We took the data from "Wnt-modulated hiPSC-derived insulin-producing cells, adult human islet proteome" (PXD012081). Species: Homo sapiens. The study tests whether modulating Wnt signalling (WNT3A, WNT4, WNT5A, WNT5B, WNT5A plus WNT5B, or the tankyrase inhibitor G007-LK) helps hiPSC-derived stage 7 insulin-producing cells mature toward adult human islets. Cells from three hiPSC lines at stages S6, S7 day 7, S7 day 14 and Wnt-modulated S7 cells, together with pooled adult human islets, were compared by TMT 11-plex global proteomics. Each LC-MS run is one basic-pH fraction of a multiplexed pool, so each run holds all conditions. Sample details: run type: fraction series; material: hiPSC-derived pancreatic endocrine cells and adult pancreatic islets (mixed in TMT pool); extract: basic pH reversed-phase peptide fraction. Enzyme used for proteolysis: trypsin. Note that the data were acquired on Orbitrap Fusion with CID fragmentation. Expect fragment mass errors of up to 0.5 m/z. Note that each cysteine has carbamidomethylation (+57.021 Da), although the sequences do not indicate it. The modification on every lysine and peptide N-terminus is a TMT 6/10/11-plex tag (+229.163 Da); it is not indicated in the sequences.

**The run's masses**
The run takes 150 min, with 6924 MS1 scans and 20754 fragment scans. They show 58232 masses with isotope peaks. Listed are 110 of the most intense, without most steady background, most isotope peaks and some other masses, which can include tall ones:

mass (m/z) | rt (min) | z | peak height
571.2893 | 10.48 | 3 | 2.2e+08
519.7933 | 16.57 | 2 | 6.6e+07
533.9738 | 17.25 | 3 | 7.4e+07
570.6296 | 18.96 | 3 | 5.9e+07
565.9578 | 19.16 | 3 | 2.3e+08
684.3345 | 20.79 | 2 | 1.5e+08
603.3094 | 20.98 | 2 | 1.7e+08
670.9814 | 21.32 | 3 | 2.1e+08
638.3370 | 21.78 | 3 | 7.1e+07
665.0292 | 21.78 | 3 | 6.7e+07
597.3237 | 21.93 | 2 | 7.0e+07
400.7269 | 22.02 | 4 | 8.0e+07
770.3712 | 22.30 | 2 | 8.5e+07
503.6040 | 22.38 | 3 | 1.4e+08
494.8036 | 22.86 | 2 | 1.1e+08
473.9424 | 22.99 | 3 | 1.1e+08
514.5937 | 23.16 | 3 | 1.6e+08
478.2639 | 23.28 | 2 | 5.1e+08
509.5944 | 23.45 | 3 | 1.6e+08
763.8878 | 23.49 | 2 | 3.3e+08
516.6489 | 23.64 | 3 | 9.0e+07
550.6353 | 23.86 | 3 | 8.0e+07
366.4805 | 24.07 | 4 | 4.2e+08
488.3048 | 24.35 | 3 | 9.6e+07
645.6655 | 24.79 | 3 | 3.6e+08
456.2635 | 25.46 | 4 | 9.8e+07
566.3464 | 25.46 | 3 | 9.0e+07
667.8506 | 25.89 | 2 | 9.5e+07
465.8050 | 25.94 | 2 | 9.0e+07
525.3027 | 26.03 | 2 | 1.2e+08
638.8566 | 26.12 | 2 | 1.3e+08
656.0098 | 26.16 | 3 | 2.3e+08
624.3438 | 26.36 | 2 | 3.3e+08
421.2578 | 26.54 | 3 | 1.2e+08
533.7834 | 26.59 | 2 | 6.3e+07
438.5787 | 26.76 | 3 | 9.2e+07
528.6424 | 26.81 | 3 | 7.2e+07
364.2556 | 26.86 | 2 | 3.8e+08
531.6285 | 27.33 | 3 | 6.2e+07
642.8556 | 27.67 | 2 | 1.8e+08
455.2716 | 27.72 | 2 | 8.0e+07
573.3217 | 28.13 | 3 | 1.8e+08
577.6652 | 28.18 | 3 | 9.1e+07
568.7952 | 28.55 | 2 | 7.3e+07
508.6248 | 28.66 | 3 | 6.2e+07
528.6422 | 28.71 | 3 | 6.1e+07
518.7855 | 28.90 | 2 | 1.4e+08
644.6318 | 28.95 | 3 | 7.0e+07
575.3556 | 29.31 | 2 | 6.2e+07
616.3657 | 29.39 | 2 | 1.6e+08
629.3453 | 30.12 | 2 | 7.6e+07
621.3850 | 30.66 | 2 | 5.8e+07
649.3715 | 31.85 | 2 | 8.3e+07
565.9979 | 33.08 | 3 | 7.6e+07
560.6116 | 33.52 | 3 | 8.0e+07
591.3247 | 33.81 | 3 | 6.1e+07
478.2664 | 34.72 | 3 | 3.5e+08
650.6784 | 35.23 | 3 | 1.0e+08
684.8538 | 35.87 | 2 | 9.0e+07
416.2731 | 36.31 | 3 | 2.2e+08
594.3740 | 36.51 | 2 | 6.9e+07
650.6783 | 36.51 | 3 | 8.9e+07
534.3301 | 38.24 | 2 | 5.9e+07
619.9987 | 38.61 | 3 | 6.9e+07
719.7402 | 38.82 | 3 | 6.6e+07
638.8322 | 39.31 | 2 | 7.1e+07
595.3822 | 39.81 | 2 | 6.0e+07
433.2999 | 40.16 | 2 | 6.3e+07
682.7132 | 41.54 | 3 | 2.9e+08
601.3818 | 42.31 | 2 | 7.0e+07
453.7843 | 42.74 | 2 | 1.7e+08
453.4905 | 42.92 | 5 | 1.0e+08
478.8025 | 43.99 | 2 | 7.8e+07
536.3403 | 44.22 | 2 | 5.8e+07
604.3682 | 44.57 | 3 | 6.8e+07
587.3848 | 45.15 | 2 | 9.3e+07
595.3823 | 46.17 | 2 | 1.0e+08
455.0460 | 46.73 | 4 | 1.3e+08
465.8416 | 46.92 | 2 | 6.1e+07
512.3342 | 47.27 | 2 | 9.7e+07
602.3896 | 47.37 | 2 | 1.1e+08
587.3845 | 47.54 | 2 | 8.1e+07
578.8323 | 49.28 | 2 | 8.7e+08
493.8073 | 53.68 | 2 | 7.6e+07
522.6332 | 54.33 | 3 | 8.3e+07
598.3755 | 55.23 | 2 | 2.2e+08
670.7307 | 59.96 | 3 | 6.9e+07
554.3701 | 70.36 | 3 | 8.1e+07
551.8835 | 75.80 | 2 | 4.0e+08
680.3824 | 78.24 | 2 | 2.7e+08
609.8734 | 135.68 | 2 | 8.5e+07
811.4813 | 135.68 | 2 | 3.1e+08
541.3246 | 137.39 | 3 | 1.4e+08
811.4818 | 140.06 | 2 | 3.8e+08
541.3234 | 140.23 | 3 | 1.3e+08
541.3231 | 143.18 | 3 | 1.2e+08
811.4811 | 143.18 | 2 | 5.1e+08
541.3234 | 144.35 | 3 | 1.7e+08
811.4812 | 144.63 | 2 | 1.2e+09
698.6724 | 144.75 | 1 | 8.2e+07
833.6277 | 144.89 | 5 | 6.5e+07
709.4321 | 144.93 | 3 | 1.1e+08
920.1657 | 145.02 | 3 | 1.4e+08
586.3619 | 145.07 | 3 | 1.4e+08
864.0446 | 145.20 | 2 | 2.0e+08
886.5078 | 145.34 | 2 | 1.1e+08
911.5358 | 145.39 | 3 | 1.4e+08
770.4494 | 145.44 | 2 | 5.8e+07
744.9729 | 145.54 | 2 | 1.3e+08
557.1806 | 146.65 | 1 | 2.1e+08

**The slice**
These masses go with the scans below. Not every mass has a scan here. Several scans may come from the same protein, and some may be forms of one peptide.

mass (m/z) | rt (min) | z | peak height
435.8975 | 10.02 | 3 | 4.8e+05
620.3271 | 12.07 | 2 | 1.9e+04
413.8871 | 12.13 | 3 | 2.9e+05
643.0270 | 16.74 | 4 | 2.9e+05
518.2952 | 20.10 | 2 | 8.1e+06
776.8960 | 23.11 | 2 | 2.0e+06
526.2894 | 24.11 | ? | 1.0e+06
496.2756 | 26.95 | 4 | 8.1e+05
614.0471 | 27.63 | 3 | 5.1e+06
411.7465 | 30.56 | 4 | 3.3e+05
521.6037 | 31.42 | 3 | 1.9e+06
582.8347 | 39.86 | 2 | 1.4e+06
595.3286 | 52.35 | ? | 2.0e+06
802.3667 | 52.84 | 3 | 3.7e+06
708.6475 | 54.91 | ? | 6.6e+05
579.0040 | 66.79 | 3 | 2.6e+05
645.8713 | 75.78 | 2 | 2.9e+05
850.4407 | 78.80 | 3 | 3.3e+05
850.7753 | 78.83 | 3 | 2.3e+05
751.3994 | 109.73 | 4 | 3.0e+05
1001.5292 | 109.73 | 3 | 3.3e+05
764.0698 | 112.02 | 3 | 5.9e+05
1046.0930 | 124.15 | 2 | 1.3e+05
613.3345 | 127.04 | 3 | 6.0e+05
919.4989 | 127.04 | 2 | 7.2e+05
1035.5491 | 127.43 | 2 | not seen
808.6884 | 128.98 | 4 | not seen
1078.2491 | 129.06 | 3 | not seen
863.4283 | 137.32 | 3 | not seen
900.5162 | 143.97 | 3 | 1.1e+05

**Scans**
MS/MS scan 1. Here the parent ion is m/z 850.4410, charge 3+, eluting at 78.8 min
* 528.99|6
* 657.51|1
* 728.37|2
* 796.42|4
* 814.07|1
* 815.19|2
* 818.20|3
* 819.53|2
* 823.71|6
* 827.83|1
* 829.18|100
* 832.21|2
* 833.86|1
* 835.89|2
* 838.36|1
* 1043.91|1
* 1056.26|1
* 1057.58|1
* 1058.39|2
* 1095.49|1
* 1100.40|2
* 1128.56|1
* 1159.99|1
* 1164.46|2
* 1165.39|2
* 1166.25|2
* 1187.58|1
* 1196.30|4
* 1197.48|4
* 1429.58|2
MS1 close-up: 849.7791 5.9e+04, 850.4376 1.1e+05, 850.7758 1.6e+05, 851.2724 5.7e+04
Fragment assignments: [(796.42, "y6"), (1058.39, "b14++")]
ID: GLVTVKPCYNYCSNIM[Oxidation]R [0.90]

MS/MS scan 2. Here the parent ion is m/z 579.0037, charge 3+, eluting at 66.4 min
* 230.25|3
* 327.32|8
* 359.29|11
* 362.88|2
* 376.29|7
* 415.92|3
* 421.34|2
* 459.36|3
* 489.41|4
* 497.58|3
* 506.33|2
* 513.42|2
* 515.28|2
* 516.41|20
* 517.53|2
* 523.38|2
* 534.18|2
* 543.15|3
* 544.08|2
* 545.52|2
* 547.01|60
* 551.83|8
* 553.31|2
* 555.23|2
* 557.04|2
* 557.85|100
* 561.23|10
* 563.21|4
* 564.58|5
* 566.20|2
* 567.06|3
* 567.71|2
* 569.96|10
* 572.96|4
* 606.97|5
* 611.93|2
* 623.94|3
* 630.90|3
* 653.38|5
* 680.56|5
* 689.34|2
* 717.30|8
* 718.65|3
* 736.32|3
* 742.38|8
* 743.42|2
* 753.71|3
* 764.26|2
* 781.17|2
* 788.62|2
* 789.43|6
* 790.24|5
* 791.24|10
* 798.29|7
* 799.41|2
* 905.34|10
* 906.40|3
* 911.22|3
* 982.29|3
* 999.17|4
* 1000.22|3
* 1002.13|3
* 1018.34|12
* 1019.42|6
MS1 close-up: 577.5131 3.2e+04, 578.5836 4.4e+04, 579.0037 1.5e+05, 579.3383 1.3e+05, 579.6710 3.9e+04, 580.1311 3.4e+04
Fragment assignments: [(376.29, "y1"), (717.30, "y4"), (359.29, "y4++"), (513.42, "b3"), (742.38, "b6"), (905.34, "b7"), (1018.34, "b8"), (606.97, "b10++"), (563.21, "y3-NH3"), (653.38, "b5-H2O"), (743.42, "b6 13C"), (906.40, "b7 13C"), (1019.42, "b8 13C")]
ID: LGLGTAYIHGM[Oxidation]K [0.95]

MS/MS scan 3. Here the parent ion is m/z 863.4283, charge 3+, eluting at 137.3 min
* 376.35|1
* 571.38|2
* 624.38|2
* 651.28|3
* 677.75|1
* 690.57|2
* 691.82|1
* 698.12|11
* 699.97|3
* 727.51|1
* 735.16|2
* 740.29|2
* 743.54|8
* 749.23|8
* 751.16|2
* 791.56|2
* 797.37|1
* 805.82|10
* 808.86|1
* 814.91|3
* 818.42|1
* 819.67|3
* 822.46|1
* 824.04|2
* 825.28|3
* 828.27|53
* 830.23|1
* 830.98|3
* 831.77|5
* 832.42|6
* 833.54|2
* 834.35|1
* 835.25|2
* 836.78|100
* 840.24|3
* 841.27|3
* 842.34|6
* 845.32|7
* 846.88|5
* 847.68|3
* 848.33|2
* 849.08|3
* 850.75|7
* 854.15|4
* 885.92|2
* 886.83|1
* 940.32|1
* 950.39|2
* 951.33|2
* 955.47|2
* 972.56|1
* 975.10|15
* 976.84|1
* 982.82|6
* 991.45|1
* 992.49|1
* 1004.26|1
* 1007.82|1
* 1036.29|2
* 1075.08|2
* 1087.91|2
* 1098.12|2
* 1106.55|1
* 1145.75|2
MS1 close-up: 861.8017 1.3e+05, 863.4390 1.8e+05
Fragment assignments: none made
ID: none found

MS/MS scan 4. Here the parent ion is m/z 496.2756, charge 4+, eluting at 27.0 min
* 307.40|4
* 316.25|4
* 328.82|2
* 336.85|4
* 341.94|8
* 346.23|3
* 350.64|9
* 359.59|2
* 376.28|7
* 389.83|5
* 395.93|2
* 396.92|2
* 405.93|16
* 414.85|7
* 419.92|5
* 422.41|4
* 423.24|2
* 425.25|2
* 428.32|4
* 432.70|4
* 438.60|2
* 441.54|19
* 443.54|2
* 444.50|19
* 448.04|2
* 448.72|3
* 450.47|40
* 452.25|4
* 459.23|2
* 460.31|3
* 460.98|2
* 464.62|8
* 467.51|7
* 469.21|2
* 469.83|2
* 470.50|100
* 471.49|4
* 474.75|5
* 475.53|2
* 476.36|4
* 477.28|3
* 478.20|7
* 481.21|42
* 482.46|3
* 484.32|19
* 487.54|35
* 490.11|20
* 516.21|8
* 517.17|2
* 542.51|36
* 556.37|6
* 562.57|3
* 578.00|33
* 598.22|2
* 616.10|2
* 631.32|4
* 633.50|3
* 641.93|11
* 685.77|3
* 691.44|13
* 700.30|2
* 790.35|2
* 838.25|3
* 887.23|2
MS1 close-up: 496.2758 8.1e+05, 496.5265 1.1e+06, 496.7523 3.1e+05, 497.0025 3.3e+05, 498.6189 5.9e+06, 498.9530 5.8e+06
Fragment assignments: [(691.44, "y5"), (444.50, "y7++"), (578.00, "y10++"), (641.93, "y11++"), (459.23, "b3"), (516.21, "b4"), (350.64, "b6++"), (450.47, "b8++"), (542.51, "y9++ or y15+++"), (517.17, "b4 13C")]
ID: GATGPSQAVPPVEHHLR [0.99]

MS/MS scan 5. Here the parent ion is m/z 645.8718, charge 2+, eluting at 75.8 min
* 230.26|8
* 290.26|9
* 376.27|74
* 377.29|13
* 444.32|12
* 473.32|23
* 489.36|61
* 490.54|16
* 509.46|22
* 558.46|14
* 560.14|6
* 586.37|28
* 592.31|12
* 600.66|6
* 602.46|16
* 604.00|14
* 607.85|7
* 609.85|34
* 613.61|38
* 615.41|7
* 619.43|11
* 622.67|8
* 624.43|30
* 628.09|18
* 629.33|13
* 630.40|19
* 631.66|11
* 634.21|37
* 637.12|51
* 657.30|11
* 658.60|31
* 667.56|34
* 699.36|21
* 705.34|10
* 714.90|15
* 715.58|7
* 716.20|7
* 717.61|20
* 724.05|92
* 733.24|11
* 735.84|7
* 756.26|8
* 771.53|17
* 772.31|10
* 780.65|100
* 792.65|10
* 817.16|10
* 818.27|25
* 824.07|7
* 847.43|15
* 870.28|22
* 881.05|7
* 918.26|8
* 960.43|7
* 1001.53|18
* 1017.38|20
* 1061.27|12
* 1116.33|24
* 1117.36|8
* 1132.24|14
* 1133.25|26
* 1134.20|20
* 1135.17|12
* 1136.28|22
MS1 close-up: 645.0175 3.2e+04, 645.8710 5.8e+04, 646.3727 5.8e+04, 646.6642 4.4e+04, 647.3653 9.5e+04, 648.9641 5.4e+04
Fragment assignments: [(592.31, "y5"), (705.34, "y6"), (818.27, "y7"), (473.32, "b3"), (586.37, "b4"), (699.36, "b5"), (756.26, "b6"), (870.28, "b7"), (1017.38, "b8"), (1116.33, "b9"), (637.12, "prec-H2O++"), (1117.36, "b9 13C")]
ID: GGELIGNFVR [0.90]

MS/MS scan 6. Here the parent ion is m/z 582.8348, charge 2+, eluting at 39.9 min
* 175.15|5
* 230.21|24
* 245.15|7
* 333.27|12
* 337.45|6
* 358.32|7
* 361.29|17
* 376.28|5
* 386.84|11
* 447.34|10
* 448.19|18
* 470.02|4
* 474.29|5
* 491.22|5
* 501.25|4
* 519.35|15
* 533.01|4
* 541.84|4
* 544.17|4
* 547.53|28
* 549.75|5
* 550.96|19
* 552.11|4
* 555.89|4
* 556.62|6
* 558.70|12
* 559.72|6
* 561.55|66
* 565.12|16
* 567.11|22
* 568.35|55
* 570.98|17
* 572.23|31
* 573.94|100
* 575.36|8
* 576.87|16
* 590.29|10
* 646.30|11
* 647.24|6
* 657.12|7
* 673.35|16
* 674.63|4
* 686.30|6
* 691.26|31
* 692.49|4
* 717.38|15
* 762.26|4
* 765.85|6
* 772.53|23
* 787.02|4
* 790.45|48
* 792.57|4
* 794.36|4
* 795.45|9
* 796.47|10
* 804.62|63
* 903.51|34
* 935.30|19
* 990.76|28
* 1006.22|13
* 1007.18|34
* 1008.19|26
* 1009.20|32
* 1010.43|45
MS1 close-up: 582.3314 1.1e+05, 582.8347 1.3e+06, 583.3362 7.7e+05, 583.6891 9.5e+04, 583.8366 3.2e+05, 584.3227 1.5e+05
Fragment assignments: [(175.15, "y1"), (474.29, "y4"), (575.36, "y5"), (646.30, "y6"), (717.38, "y7"), (804.62, "y8"), (361.29, "b1"), (448.19, "b2"), (519.35, "b3"), (590.29, "b4"), (691.26, "b5"), (790.45, "b6"), (903.51, "b7"), (990.76, "b8"), (245.15, "y2-NH3"), (358.32, "y3-NH3"), (501.25, "b3-H2O"), (572.23, "b4-H2O"), (673.35, "b5-H2O"), (772.53, "b6-H2O"), (333.27, "a1"), (491.22, "a3"), (573.94, "prec-H2O++"), (647.24, "y6 13C")]
ID: MSAATVLSR [0.99]

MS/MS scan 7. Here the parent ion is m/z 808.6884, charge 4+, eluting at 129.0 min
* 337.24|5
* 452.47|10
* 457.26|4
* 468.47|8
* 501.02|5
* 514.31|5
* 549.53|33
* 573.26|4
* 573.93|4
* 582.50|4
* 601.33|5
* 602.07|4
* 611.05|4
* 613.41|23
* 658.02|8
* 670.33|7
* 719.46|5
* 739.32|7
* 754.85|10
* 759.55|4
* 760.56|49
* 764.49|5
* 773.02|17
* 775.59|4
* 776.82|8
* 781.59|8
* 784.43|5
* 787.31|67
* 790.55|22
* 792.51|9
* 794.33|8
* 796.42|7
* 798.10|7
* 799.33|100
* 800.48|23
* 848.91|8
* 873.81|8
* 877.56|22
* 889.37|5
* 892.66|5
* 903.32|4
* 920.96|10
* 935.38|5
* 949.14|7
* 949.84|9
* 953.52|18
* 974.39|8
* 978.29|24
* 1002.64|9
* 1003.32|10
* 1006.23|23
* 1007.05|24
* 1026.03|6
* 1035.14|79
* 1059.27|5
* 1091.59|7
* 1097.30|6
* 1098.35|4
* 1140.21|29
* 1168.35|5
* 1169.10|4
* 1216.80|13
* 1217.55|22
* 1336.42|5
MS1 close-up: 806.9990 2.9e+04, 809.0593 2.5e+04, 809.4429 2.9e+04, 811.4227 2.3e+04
Fragment assignments: [(452.47, "y8++"), (501.02, "y9++"), (549.53, "y10++"), (877.56, "y17++"), (920.96, "y18++"), (949.84, "y19++"), (978.29, "y20++"), (1035.14, "y22++"), (1091.59, "y23++"), (1140.21, "y24++"), (760.56, "y24+++"), (1217.55, "y26++"), (873.81, "y28+++"), (457.26, "b3"), (514.31, "b4"), (613.41, "b5"), (670.33, "b6"), (799.33, "b7"), (953.52, "b9"), (781.59, "b7-H2O"), (759.55, "b17-H2O++"), (1002.64, "b22-H2O++"), (800.48, "b7 13C")]
ID: GGLGVGEPGPLGGGGSGGPQM[Oxidation]GLPPPPPALRPR [0.99]

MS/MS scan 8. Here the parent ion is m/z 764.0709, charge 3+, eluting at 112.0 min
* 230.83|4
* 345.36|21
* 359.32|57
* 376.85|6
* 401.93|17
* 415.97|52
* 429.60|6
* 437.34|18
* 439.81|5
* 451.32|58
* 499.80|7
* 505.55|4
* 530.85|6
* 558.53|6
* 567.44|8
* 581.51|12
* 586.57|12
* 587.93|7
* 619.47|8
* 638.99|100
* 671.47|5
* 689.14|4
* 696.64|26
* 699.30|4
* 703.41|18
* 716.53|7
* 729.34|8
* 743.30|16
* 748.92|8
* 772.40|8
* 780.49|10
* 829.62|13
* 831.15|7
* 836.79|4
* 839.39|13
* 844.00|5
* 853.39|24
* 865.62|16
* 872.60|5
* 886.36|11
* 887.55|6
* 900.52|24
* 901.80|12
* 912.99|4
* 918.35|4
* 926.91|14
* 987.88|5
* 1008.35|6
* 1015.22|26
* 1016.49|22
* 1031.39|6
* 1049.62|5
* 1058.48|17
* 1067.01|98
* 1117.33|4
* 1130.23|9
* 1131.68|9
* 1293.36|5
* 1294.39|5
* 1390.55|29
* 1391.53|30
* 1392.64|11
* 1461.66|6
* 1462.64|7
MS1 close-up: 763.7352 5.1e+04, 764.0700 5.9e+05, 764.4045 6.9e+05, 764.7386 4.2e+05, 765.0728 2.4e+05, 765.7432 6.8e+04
Fragment assignments: [(772.40, "y5"), (886.36, "y6"), (1015.22, "y7"), (1130.23, "y8"), (1293.36, "y9"), (1390.55, "y10"), (1461.66, "y11"), (716.53, "b2"), (829.62, "b3"), (900.52, "b4"), (853.39, "b10++"), (926.91, "b11++"), (1058.48, "b13++"), (699.30, "b2-NH3"), (1049.62, "b13-H2O++"), (872.60, "a4"), (887.55, "y6 13C"), (1294.39, "y9 13C"), (1391.53, "y10 13C"), (1462.64, "y11 13C")]
ID: KELAPYDENWFYTR [0.99]

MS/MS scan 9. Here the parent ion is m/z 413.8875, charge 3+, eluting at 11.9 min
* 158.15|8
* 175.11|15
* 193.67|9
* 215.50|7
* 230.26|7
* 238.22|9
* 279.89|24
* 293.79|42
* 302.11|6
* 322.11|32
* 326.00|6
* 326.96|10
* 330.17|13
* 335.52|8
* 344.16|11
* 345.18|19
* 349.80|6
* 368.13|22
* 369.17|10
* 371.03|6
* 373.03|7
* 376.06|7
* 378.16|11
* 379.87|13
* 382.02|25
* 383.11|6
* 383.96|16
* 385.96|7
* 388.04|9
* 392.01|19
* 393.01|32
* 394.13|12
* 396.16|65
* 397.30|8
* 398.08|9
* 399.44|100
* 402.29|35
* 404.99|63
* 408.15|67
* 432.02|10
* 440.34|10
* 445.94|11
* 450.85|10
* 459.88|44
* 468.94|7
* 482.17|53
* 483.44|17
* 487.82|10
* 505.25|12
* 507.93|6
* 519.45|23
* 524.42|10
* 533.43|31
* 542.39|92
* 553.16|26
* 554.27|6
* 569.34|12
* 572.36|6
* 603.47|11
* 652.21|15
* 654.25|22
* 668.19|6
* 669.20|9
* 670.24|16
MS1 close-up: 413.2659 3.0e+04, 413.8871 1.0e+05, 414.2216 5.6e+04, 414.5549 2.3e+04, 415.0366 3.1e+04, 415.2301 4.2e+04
Fragment assignments: [(175.11, "y1"), (322.11, "y2"), (482.17, "y3"), (553.16, "y4"), (654.25, "y5"), (193.67, "b1++"), (293.79, "b3++"), (344.16, "b4++"), (379.87, "b5++"), (459.88, "b6++"), (533.43, "b7++"), (450.85, "b6-H2O++"), (408.15, "prec-H2O+++"), (554.27, "y4 13C")]
ID: RAETACFR [0.99]

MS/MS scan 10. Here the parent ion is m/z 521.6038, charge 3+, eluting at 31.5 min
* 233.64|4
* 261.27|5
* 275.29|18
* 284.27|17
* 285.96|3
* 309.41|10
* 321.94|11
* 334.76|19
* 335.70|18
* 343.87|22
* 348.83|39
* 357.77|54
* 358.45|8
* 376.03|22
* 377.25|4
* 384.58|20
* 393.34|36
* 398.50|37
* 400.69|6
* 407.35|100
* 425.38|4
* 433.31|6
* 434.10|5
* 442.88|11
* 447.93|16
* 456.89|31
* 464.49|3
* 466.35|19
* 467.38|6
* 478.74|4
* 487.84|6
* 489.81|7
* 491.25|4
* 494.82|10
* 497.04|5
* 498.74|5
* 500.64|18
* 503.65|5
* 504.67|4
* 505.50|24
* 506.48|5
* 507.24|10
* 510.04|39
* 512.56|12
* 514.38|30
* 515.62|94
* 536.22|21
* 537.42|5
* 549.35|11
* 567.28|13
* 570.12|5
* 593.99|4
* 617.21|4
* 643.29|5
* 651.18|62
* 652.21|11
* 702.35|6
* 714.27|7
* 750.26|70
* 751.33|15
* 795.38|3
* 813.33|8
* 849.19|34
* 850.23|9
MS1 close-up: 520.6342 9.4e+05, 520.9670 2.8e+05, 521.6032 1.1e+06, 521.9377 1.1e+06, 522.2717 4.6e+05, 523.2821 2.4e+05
Fragment assignments: [(536.22, "y4"), (651.18, "y5"), (750.26, "y6"), (849.19, "y7"), (425.38, "y7++"), (498.74, "y8++"), (466.35, "b2"), (567.28, "b3"), (284.27, "b3++"), (714.27, "b4"), (357.77, "b4++"), (813.33, "b5"), (407.35, "b5++"), (456.89, "b6++"), (514.38, "b7++"), (795.38, "b5-H2O"), (447.93, "b6-H2O++"), (505.50, "b7-H2O++"), (376.03, "y3 or y6++"), (549.35, "y9++ or b3-H2O"), (515.62, "prec-H2O+++"), (467.38, "b2 13C"), (652.21, "y5 13C"), (751.33, "y6 13C"), (850.23, "y7 13C")]
ID: VHTFVVDCSNR [0.99]

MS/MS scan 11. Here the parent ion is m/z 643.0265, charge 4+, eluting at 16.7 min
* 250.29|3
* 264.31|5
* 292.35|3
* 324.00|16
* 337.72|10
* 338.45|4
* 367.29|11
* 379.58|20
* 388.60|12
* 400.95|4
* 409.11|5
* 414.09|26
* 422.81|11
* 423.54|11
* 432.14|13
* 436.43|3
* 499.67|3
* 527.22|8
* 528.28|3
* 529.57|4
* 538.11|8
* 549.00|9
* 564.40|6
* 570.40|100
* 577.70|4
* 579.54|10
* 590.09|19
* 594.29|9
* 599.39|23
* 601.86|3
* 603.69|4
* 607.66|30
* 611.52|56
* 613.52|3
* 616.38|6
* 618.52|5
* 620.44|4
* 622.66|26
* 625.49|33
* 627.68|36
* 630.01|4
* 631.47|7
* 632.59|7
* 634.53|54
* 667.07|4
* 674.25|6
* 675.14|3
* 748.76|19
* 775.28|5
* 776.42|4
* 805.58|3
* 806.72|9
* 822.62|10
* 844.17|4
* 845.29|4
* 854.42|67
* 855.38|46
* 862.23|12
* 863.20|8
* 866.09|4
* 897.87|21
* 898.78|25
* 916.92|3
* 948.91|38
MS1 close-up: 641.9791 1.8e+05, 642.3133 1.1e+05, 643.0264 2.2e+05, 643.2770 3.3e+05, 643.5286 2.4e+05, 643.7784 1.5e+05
Fragment assignments: [(667.07, "y10++"), (748.76, "y11++"), (854.42, "y13++"), (897.87, "y14++"), (367.29, "b1"), (527.22, "b2"), (674.25, "b3"), (337.72, "b3++"), (775.28, "b4"), (388.60, "b4++"), (862.23, "b5"), (432.14, "b5++"), (528.28, "b2 13C"), (675.14, "b3 13C"), (863.20, "b5 13C")]
ID: HCFTSPDYQQQCHEM[Oxidation]AER [0.90]

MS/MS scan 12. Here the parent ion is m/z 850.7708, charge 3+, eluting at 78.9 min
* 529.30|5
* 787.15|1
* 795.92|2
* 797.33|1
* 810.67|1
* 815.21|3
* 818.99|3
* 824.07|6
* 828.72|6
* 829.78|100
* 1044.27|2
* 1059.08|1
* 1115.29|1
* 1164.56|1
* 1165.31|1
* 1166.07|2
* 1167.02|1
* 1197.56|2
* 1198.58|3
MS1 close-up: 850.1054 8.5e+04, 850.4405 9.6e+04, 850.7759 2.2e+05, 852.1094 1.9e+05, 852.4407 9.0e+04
Fragment assignments: none made
ID: GLVTVKPCYNYCSN[Deamidated]IM[Oxidation]R [0.30]

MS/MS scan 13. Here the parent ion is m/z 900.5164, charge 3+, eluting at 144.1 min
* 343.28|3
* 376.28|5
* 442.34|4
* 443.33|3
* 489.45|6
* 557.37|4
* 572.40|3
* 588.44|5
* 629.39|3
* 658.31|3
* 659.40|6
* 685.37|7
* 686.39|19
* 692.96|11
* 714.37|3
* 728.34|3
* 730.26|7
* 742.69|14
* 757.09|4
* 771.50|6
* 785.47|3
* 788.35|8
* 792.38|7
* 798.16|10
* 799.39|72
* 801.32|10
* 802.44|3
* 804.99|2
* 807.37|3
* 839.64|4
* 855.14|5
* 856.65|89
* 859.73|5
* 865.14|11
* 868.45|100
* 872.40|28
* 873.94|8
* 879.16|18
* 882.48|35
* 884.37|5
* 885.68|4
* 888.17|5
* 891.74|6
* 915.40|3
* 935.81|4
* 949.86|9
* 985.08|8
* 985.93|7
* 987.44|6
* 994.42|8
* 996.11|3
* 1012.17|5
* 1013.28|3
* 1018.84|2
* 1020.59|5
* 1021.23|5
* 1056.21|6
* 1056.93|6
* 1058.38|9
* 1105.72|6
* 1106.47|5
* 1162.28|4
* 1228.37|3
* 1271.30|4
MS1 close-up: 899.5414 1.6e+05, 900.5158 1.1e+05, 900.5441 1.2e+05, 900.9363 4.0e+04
Fragment assignments: [(376.28, "y1"), (588.44, "y3"), (659.40, "y4"), (730.26, "y5"), (801.32, "y6"), (987.44, "y7"), (658.31, "y11++"), (915.40, "b4"), (692.96, "b9++"), (728.34, "b10++"), (792.38, "b12++"), (856.65, "b13++"), (985.08, "b15++"), (994.42, "b5-H2O"), (949.86, "b14++ or y17++")]
ID: KSQLPAEGDAGAEWAAAVLK [0.99]

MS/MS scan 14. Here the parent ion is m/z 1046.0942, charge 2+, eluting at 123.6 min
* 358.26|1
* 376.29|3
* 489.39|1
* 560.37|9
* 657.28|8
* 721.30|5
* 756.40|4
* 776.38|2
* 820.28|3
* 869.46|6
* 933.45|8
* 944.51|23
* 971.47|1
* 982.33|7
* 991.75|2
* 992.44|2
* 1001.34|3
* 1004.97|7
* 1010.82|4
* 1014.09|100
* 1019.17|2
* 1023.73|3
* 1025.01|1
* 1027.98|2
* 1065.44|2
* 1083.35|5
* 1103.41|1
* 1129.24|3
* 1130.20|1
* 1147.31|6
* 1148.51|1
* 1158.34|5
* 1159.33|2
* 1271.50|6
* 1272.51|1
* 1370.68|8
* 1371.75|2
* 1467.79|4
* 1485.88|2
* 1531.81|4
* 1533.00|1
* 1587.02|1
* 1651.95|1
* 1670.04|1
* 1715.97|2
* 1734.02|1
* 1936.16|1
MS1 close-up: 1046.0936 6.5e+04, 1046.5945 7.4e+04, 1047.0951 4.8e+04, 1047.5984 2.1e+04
Fragment assignments: [(376.29, "y1"), (489.39, "y2"), (560.37, "y3"), (776.38, "y5"), (944.51, "y7"), (1271.50, "y10"), (1370.68, "y11"), (721.30, "b4"), (820.28, "b5"), (933.45, "b6"), (1531.81, "b12"), (657.28, "y4-H2O"), (1467.79, "y12-H2O"), (1272.51, "y10 13C"), (1371.75, "y11 13C"), (1533.00, "b12 13C")]
ID: QM[Oxidation]TDVLLTPATDALK [0.99]

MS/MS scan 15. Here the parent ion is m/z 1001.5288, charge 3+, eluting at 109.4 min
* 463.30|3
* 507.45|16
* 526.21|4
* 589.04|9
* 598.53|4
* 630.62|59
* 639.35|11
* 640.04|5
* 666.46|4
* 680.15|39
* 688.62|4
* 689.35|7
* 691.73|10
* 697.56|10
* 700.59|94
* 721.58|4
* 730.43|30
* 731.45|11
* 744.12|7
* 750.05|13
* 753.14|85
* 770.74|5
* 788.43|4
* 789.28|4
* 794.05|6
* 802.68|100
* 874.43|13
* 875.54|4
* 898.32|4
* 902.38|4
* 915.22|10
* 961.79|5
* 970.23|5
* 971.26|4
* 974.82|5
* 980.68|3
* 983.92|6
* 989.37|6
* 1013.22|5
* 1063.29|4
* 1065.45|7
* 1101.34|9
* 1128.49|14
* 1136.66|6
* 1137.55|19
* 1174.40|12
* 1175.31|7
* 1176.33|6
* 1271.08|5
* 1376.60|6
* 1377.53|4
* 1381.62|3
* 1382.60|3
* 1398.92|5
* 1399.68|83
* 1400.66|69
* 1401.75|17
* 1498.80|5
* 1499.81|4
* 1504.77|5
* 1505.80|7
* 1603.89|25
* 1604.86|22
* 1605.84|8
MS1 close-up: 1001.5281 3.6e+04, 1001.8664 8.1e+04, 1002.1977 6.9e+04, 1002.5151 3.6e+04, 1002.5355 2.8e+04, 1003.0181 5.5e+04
Fragment assignments: [(463.30, "y2"), (730.43, "y5"), (874.43, "y7"), (989.37, "y8"), (1174.40, "y10"), (1399.68, "y13"), (700.59, "y13++"), (1498.80, "y14"), (750.05, "y14++"), (898.32, "b6"), (507.45, "b7++"), (589.04, "b8++"), (639.35, "b9++"), (1376.60, "b10"), (1504.77, "b11"), (753.14, "b11++"), (1603.89, "b12"), (802.68, "b12++"), (915.22, "b15++"), (1137.55, "b20++"), (691.73, "y13-NH3++ or y13-H2O++"), (1128.49, "b20-NH3++ or b20-H2O++"), (731.45, "y5 13C"), (875.54, "y7 13C"), (1175.31, "y10 13C"), (1377.53, "b10 13C"), (1400.66, "y13 13C"), (1499.81, "y14 13C"), (1604.86, "b12 13C")]
ID: AHM[Oxidation]VTLDYTVQVPGAGQDGSPGLSK [0.99]

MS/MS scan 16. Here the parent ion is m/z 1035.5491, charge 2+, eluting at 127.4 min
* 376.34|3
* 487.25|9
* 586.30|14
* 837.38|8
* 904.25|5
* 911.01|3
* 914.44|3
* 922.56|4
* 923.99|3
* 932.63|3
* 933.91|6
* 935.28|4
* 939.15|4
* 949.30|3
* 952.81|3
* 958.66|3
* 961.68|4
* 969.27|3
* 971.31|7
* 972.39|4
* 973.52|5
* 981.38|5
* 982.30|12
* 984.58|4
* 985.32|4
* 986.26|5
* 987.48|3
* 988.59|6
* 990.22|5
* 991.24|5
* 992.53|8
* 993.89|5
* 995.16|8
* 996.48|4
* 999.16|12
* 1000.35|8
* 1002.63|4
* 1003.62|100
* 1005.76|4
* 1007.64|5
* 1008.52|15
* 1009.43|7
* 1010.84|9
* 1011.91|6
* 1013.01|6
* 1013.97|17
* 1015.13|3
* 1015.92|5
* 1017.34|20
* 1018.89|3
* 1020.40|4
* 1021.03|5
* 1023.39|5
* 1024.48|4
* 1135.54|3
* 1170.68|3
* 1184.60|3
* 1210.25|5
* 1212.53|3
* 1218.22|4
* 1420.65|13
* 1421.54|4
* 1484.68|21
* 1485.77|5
Fragment assignments: [(376.34, "y1"), (1484.68, "y10"), (487.25, "b2"), (586.30, "b3"), (1184.60, "b8"), (1007.64, "b7-NH3"), (1485.77, "y10 13C")]
ID: AWVPINNCYLM[Oxidation]SK [0.90]

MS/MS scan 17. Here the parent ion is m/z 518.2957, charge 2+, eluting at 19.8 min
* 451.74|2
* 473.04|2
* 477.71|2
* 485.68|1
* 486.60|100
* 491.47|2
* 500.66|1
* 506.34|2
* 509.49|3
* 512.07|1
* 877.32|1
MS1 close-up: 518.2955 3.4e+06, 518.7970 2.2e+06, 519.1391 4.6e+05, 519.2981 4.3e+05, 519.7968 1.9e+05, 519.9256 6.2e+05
Fragment assignments: [(491.47, "y4-NH3"), (509.49, "prec-H2O++")]
ID: NIASM[Oxidation]VR [0.60]

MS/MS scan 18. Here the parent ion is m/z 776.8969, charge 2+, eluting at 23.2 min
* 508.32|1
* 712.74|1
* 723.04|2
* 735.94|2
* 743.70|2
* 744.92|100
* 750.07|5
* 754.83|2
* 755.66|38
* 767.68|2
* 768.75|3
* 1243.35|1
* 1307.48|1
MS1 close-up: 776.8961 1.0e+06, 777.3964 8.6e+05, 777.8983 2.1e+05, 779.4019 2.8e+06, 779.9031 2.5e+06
Fragment assignments: [(768.75, "prec-NH3++")]
ID: ETASAM[Oxidation]ATLGEAR [0.60]

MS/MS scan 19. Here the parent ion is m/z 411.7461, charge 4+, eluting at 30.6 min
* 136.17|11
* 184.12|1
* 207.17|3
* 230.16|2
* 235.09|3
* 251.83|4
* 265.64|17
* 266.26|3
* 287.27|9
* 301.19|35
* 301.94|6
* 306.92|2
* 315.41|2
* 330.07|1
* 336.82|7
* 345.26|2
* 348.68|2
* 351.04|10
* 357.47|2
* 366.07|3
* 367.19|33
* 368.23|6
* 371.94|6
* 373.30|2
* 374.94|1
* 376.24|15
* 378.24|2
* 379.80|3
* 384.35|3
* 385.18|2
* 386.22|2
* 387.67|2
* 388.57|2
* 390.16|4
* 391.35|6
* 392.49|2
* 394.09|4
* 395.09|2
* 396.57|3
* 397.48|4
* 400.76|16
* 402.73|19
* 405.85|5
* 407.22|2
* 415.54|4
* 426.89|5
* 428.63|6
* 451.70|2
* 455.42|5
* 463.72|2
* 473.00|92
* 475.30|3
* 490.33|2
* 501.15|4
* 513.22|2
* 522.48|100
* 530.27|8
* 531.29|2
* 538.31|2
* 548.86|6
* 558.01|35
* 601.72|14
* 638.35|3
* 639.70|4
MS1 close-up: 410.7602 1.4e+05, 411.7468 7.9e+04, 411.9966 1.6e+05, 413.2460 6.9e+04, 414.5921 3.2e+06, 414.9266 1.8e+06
Fragment assignments: [(376.24, "y1"), (473.00, "y6++"), (522.48, "y7++"), (558.01, "y8++"), (367.19, "b1"), (530.27, "b2"), (265.64, "b2++"), (301.19, "b3++"), (351.04, "b4++"), (136.17, "immonium Y"), (368.23, "b1 13C"), (531.29, "b2 13C")]
ID: HYAVDSIRPK [0.99]

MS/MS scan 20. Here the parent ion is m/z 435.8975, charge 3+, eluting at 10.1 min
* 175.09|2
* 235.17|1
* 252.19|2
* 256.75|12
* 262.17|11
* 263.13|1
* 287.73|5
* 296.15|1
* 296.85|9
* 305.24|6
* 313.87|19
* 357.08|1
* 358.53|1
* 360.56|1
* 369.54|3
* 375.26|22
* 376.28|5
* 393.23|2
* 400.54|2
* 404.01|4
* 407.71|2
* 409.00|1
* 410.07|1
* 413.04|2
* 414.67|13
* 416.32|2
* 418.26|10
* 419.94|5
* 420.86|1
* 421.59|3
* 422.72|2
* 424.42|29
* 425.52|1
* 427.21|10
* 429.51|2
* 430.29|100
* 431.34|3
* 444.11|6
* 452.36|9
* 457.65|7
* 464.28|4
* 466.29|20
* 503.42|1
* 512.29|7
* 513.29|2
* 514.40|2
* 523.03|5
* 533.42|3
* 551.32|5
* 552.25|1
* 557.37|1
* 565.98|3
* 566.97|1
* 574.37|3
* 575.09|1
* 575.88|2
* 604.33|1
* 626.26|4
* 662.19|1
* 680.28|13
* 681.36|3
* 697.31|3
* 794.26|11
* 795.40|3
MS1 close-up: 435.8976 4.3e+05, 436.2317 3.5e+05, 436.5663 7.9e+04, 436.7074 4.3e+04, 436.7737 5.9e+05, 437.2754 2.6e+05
Fragment assignments: [(262.17, "y2"), (375.26, "y3"), (512.29, "y4"), (256.75, "y4++"), (626.26, "y5"), (313.87, "y5++"), (393.23, "b1"), (464.28, "b2"), (551.32, "b3"), (680.28, "b4"), (794.26, "b5"), (466.29, "b6++"), (430.29, "prec-H2O+++"), (376.28, "y3 13C"), (513.29, "y4 13C"), (552.25, "b3 13C"), (681.36, "b4 13C"), (795.40, "b5 13C")]
ID: YASENHLSR [0.99]

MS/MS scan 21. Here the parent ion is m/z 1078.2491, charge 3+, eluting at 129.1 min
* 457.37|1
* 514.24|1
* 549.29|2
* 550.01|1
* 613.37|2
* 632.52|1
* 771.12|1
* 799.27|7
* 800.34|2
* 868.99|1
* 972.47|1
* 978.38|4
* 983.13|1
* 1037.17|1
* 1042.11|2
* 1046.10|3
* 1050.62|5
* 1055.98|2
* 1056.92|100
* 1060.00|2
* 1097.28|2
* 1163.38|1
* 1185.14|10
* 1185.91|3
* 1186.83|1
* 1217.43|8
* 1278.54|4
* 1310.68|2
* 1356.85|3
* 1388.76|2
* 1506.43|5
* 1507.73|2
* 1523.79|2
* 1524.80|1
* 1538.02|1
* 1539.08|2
Fragment assignments: [(978.38, "y20++"), (1217.43, "y26++"), (799.27, "b7"), (1050.62, "b10"), (800.34, "b7 13C")]
ID: GGLGVGEPGPLGGGGSGGPQM[Oxidation]GLPPPPPALRPR at M+1 [0.45] / GGLGVGEP[Oxidation]GPLGGGGSGGPQMGLPPPPPALRPR at M+1 [0.25] / GGLGVGEPGPLGGGGSGGP[Oxidation]QMGLPPPPPALRPR at M+1 [0.10]
Too few site-determining ions to place the modification firmly.

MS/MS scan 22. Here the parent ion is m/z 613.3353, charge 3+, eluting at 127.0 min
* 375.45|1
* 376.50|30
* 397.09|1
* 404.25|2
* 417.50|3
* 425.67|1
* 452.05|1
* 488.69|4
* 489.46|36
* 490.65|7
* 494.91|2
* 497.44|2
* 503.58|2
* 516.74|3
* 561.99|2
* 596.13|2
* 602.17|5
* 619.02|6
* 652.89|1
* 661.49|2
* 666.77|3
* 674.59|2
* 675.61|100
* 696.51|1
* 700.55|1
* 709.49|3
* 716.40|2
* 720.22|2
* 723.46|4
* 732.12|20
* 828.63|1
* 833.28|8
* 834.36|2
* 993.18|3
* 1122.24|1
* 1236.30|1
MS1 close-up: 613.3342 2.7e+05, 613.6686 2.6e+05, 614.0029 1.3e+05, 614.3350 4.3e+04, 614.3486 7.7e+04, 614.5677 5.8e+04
Fragment assignments: [(376.50, "y1"), (489.46, "y2"), (602.17, "y3"), (720.22, "b4"), (833.28, "b5"), (417.50, "b5++"), (993.18, "b6"), (497.44, "b6++"), (561.99, "b7++"), (619.02, "b8++"), (675.61, "b9++"), (732.12, "b10++"), (490.65, "y2 13C"), (834.36, "b5 13C")]
ID: NFNDLCENLLK [0.99]

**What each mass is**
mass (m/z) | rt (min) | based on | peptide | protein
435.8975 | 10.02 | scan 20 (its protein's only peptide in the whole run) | YASENHLSR | TM4SF1 (rests on one peptide)
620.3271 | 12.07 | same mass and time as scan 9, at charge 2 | RAETACFR | CDC42BPB (or a close relative)
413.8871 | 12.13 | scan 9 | RAETACFR | CDC42BPB (or a close relative)
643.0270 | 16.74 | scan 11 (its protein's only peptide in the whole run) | HCFTSPDYQQQCHEM[Oxidation]AER | SDE2 (rests on one peptide)
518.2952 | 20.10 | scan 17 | NIASM[Oxidation]VR (uncertain) | GNMT, if the peptide is right
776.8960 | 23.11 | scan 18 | ETASAM[Oxidation]ATLGEAR (uncertain) | KDM5B, if the peptide is right
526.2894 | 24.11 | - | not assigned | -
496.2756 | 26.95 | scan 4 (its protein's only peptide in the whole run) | GATGPSQAVPPVEHHLR | HEXD (rests on one peptide)
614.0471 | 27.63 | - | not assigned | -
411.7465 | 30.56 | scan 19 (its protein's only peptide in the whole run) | HYAVDSIRPK | MCF2L (rests on one peptide)
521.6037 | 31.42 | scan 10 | VHTFVVDCSNR | HSD17B11
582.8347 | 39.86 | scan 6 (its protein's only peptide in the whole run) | MSAATVLSR | GATAD2A (rests on one peptide)
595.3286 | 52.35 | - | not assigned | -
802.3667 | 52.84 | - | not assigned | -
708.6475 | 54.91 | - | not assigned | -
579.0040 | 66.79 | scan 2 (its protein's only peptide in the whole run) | LGLGTAYIHGM[Oxidation]K | DPM1 (rests on one peptide)
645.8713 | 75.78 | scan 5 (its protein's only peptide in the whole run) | GGELIGNFVR | PDCL (rests on one peptide)
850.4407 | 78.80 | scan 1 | GLVTVKPCYNYCSNIM[Oxidation]R | GPC4
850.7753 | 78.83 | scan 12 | GLVTVKPCYNYCSN[Deamidated]IM[Oxidation]R (only a guess) | GPC4, if the peptide is right
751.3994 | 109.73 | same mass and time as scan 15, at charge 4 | AHM[Oxidation]VTLDYTVQVPGAGQDGSPGLSK | GNMT
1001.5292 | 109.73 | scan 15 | AHM[Oxidation]VTLDYTVQVPGAGQDGSPGLSK | GNMT
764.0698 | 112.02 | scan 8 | KELAPYDENWFYTR | RPS19
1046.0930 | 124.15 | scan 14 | QM[Oxidation]TDVLLTPATDALK | NUP93
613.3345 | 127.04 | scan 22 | NFNDLCENLLK | C2CD5
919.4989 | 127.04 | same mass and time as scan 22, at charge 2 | NFNDLCENLLK | C2CD5
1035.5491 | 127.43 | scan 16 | AWVPINNCYLM[Oxidation]SK | ZMYND8
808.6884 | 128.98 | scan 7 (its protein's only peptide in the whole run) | GGLGVGEPGPLGGGGSGGPQM[Oxidation]GLPPPPPALRPR | GIPC1 (rests on one peptide)
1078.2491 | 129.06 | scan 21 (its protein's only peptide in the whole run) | GGLGVGEPGPLGGGGSGGPQM[Oxidation]GLPPPPPALRPR at M+1 (only a guess) | GIPC1, if the peptide is right (rests on one peptide)
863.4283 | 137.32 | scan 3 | not assigned | -
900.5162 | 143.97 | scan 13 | KSQLPAEGDAGAEWAAAVLK | MDC1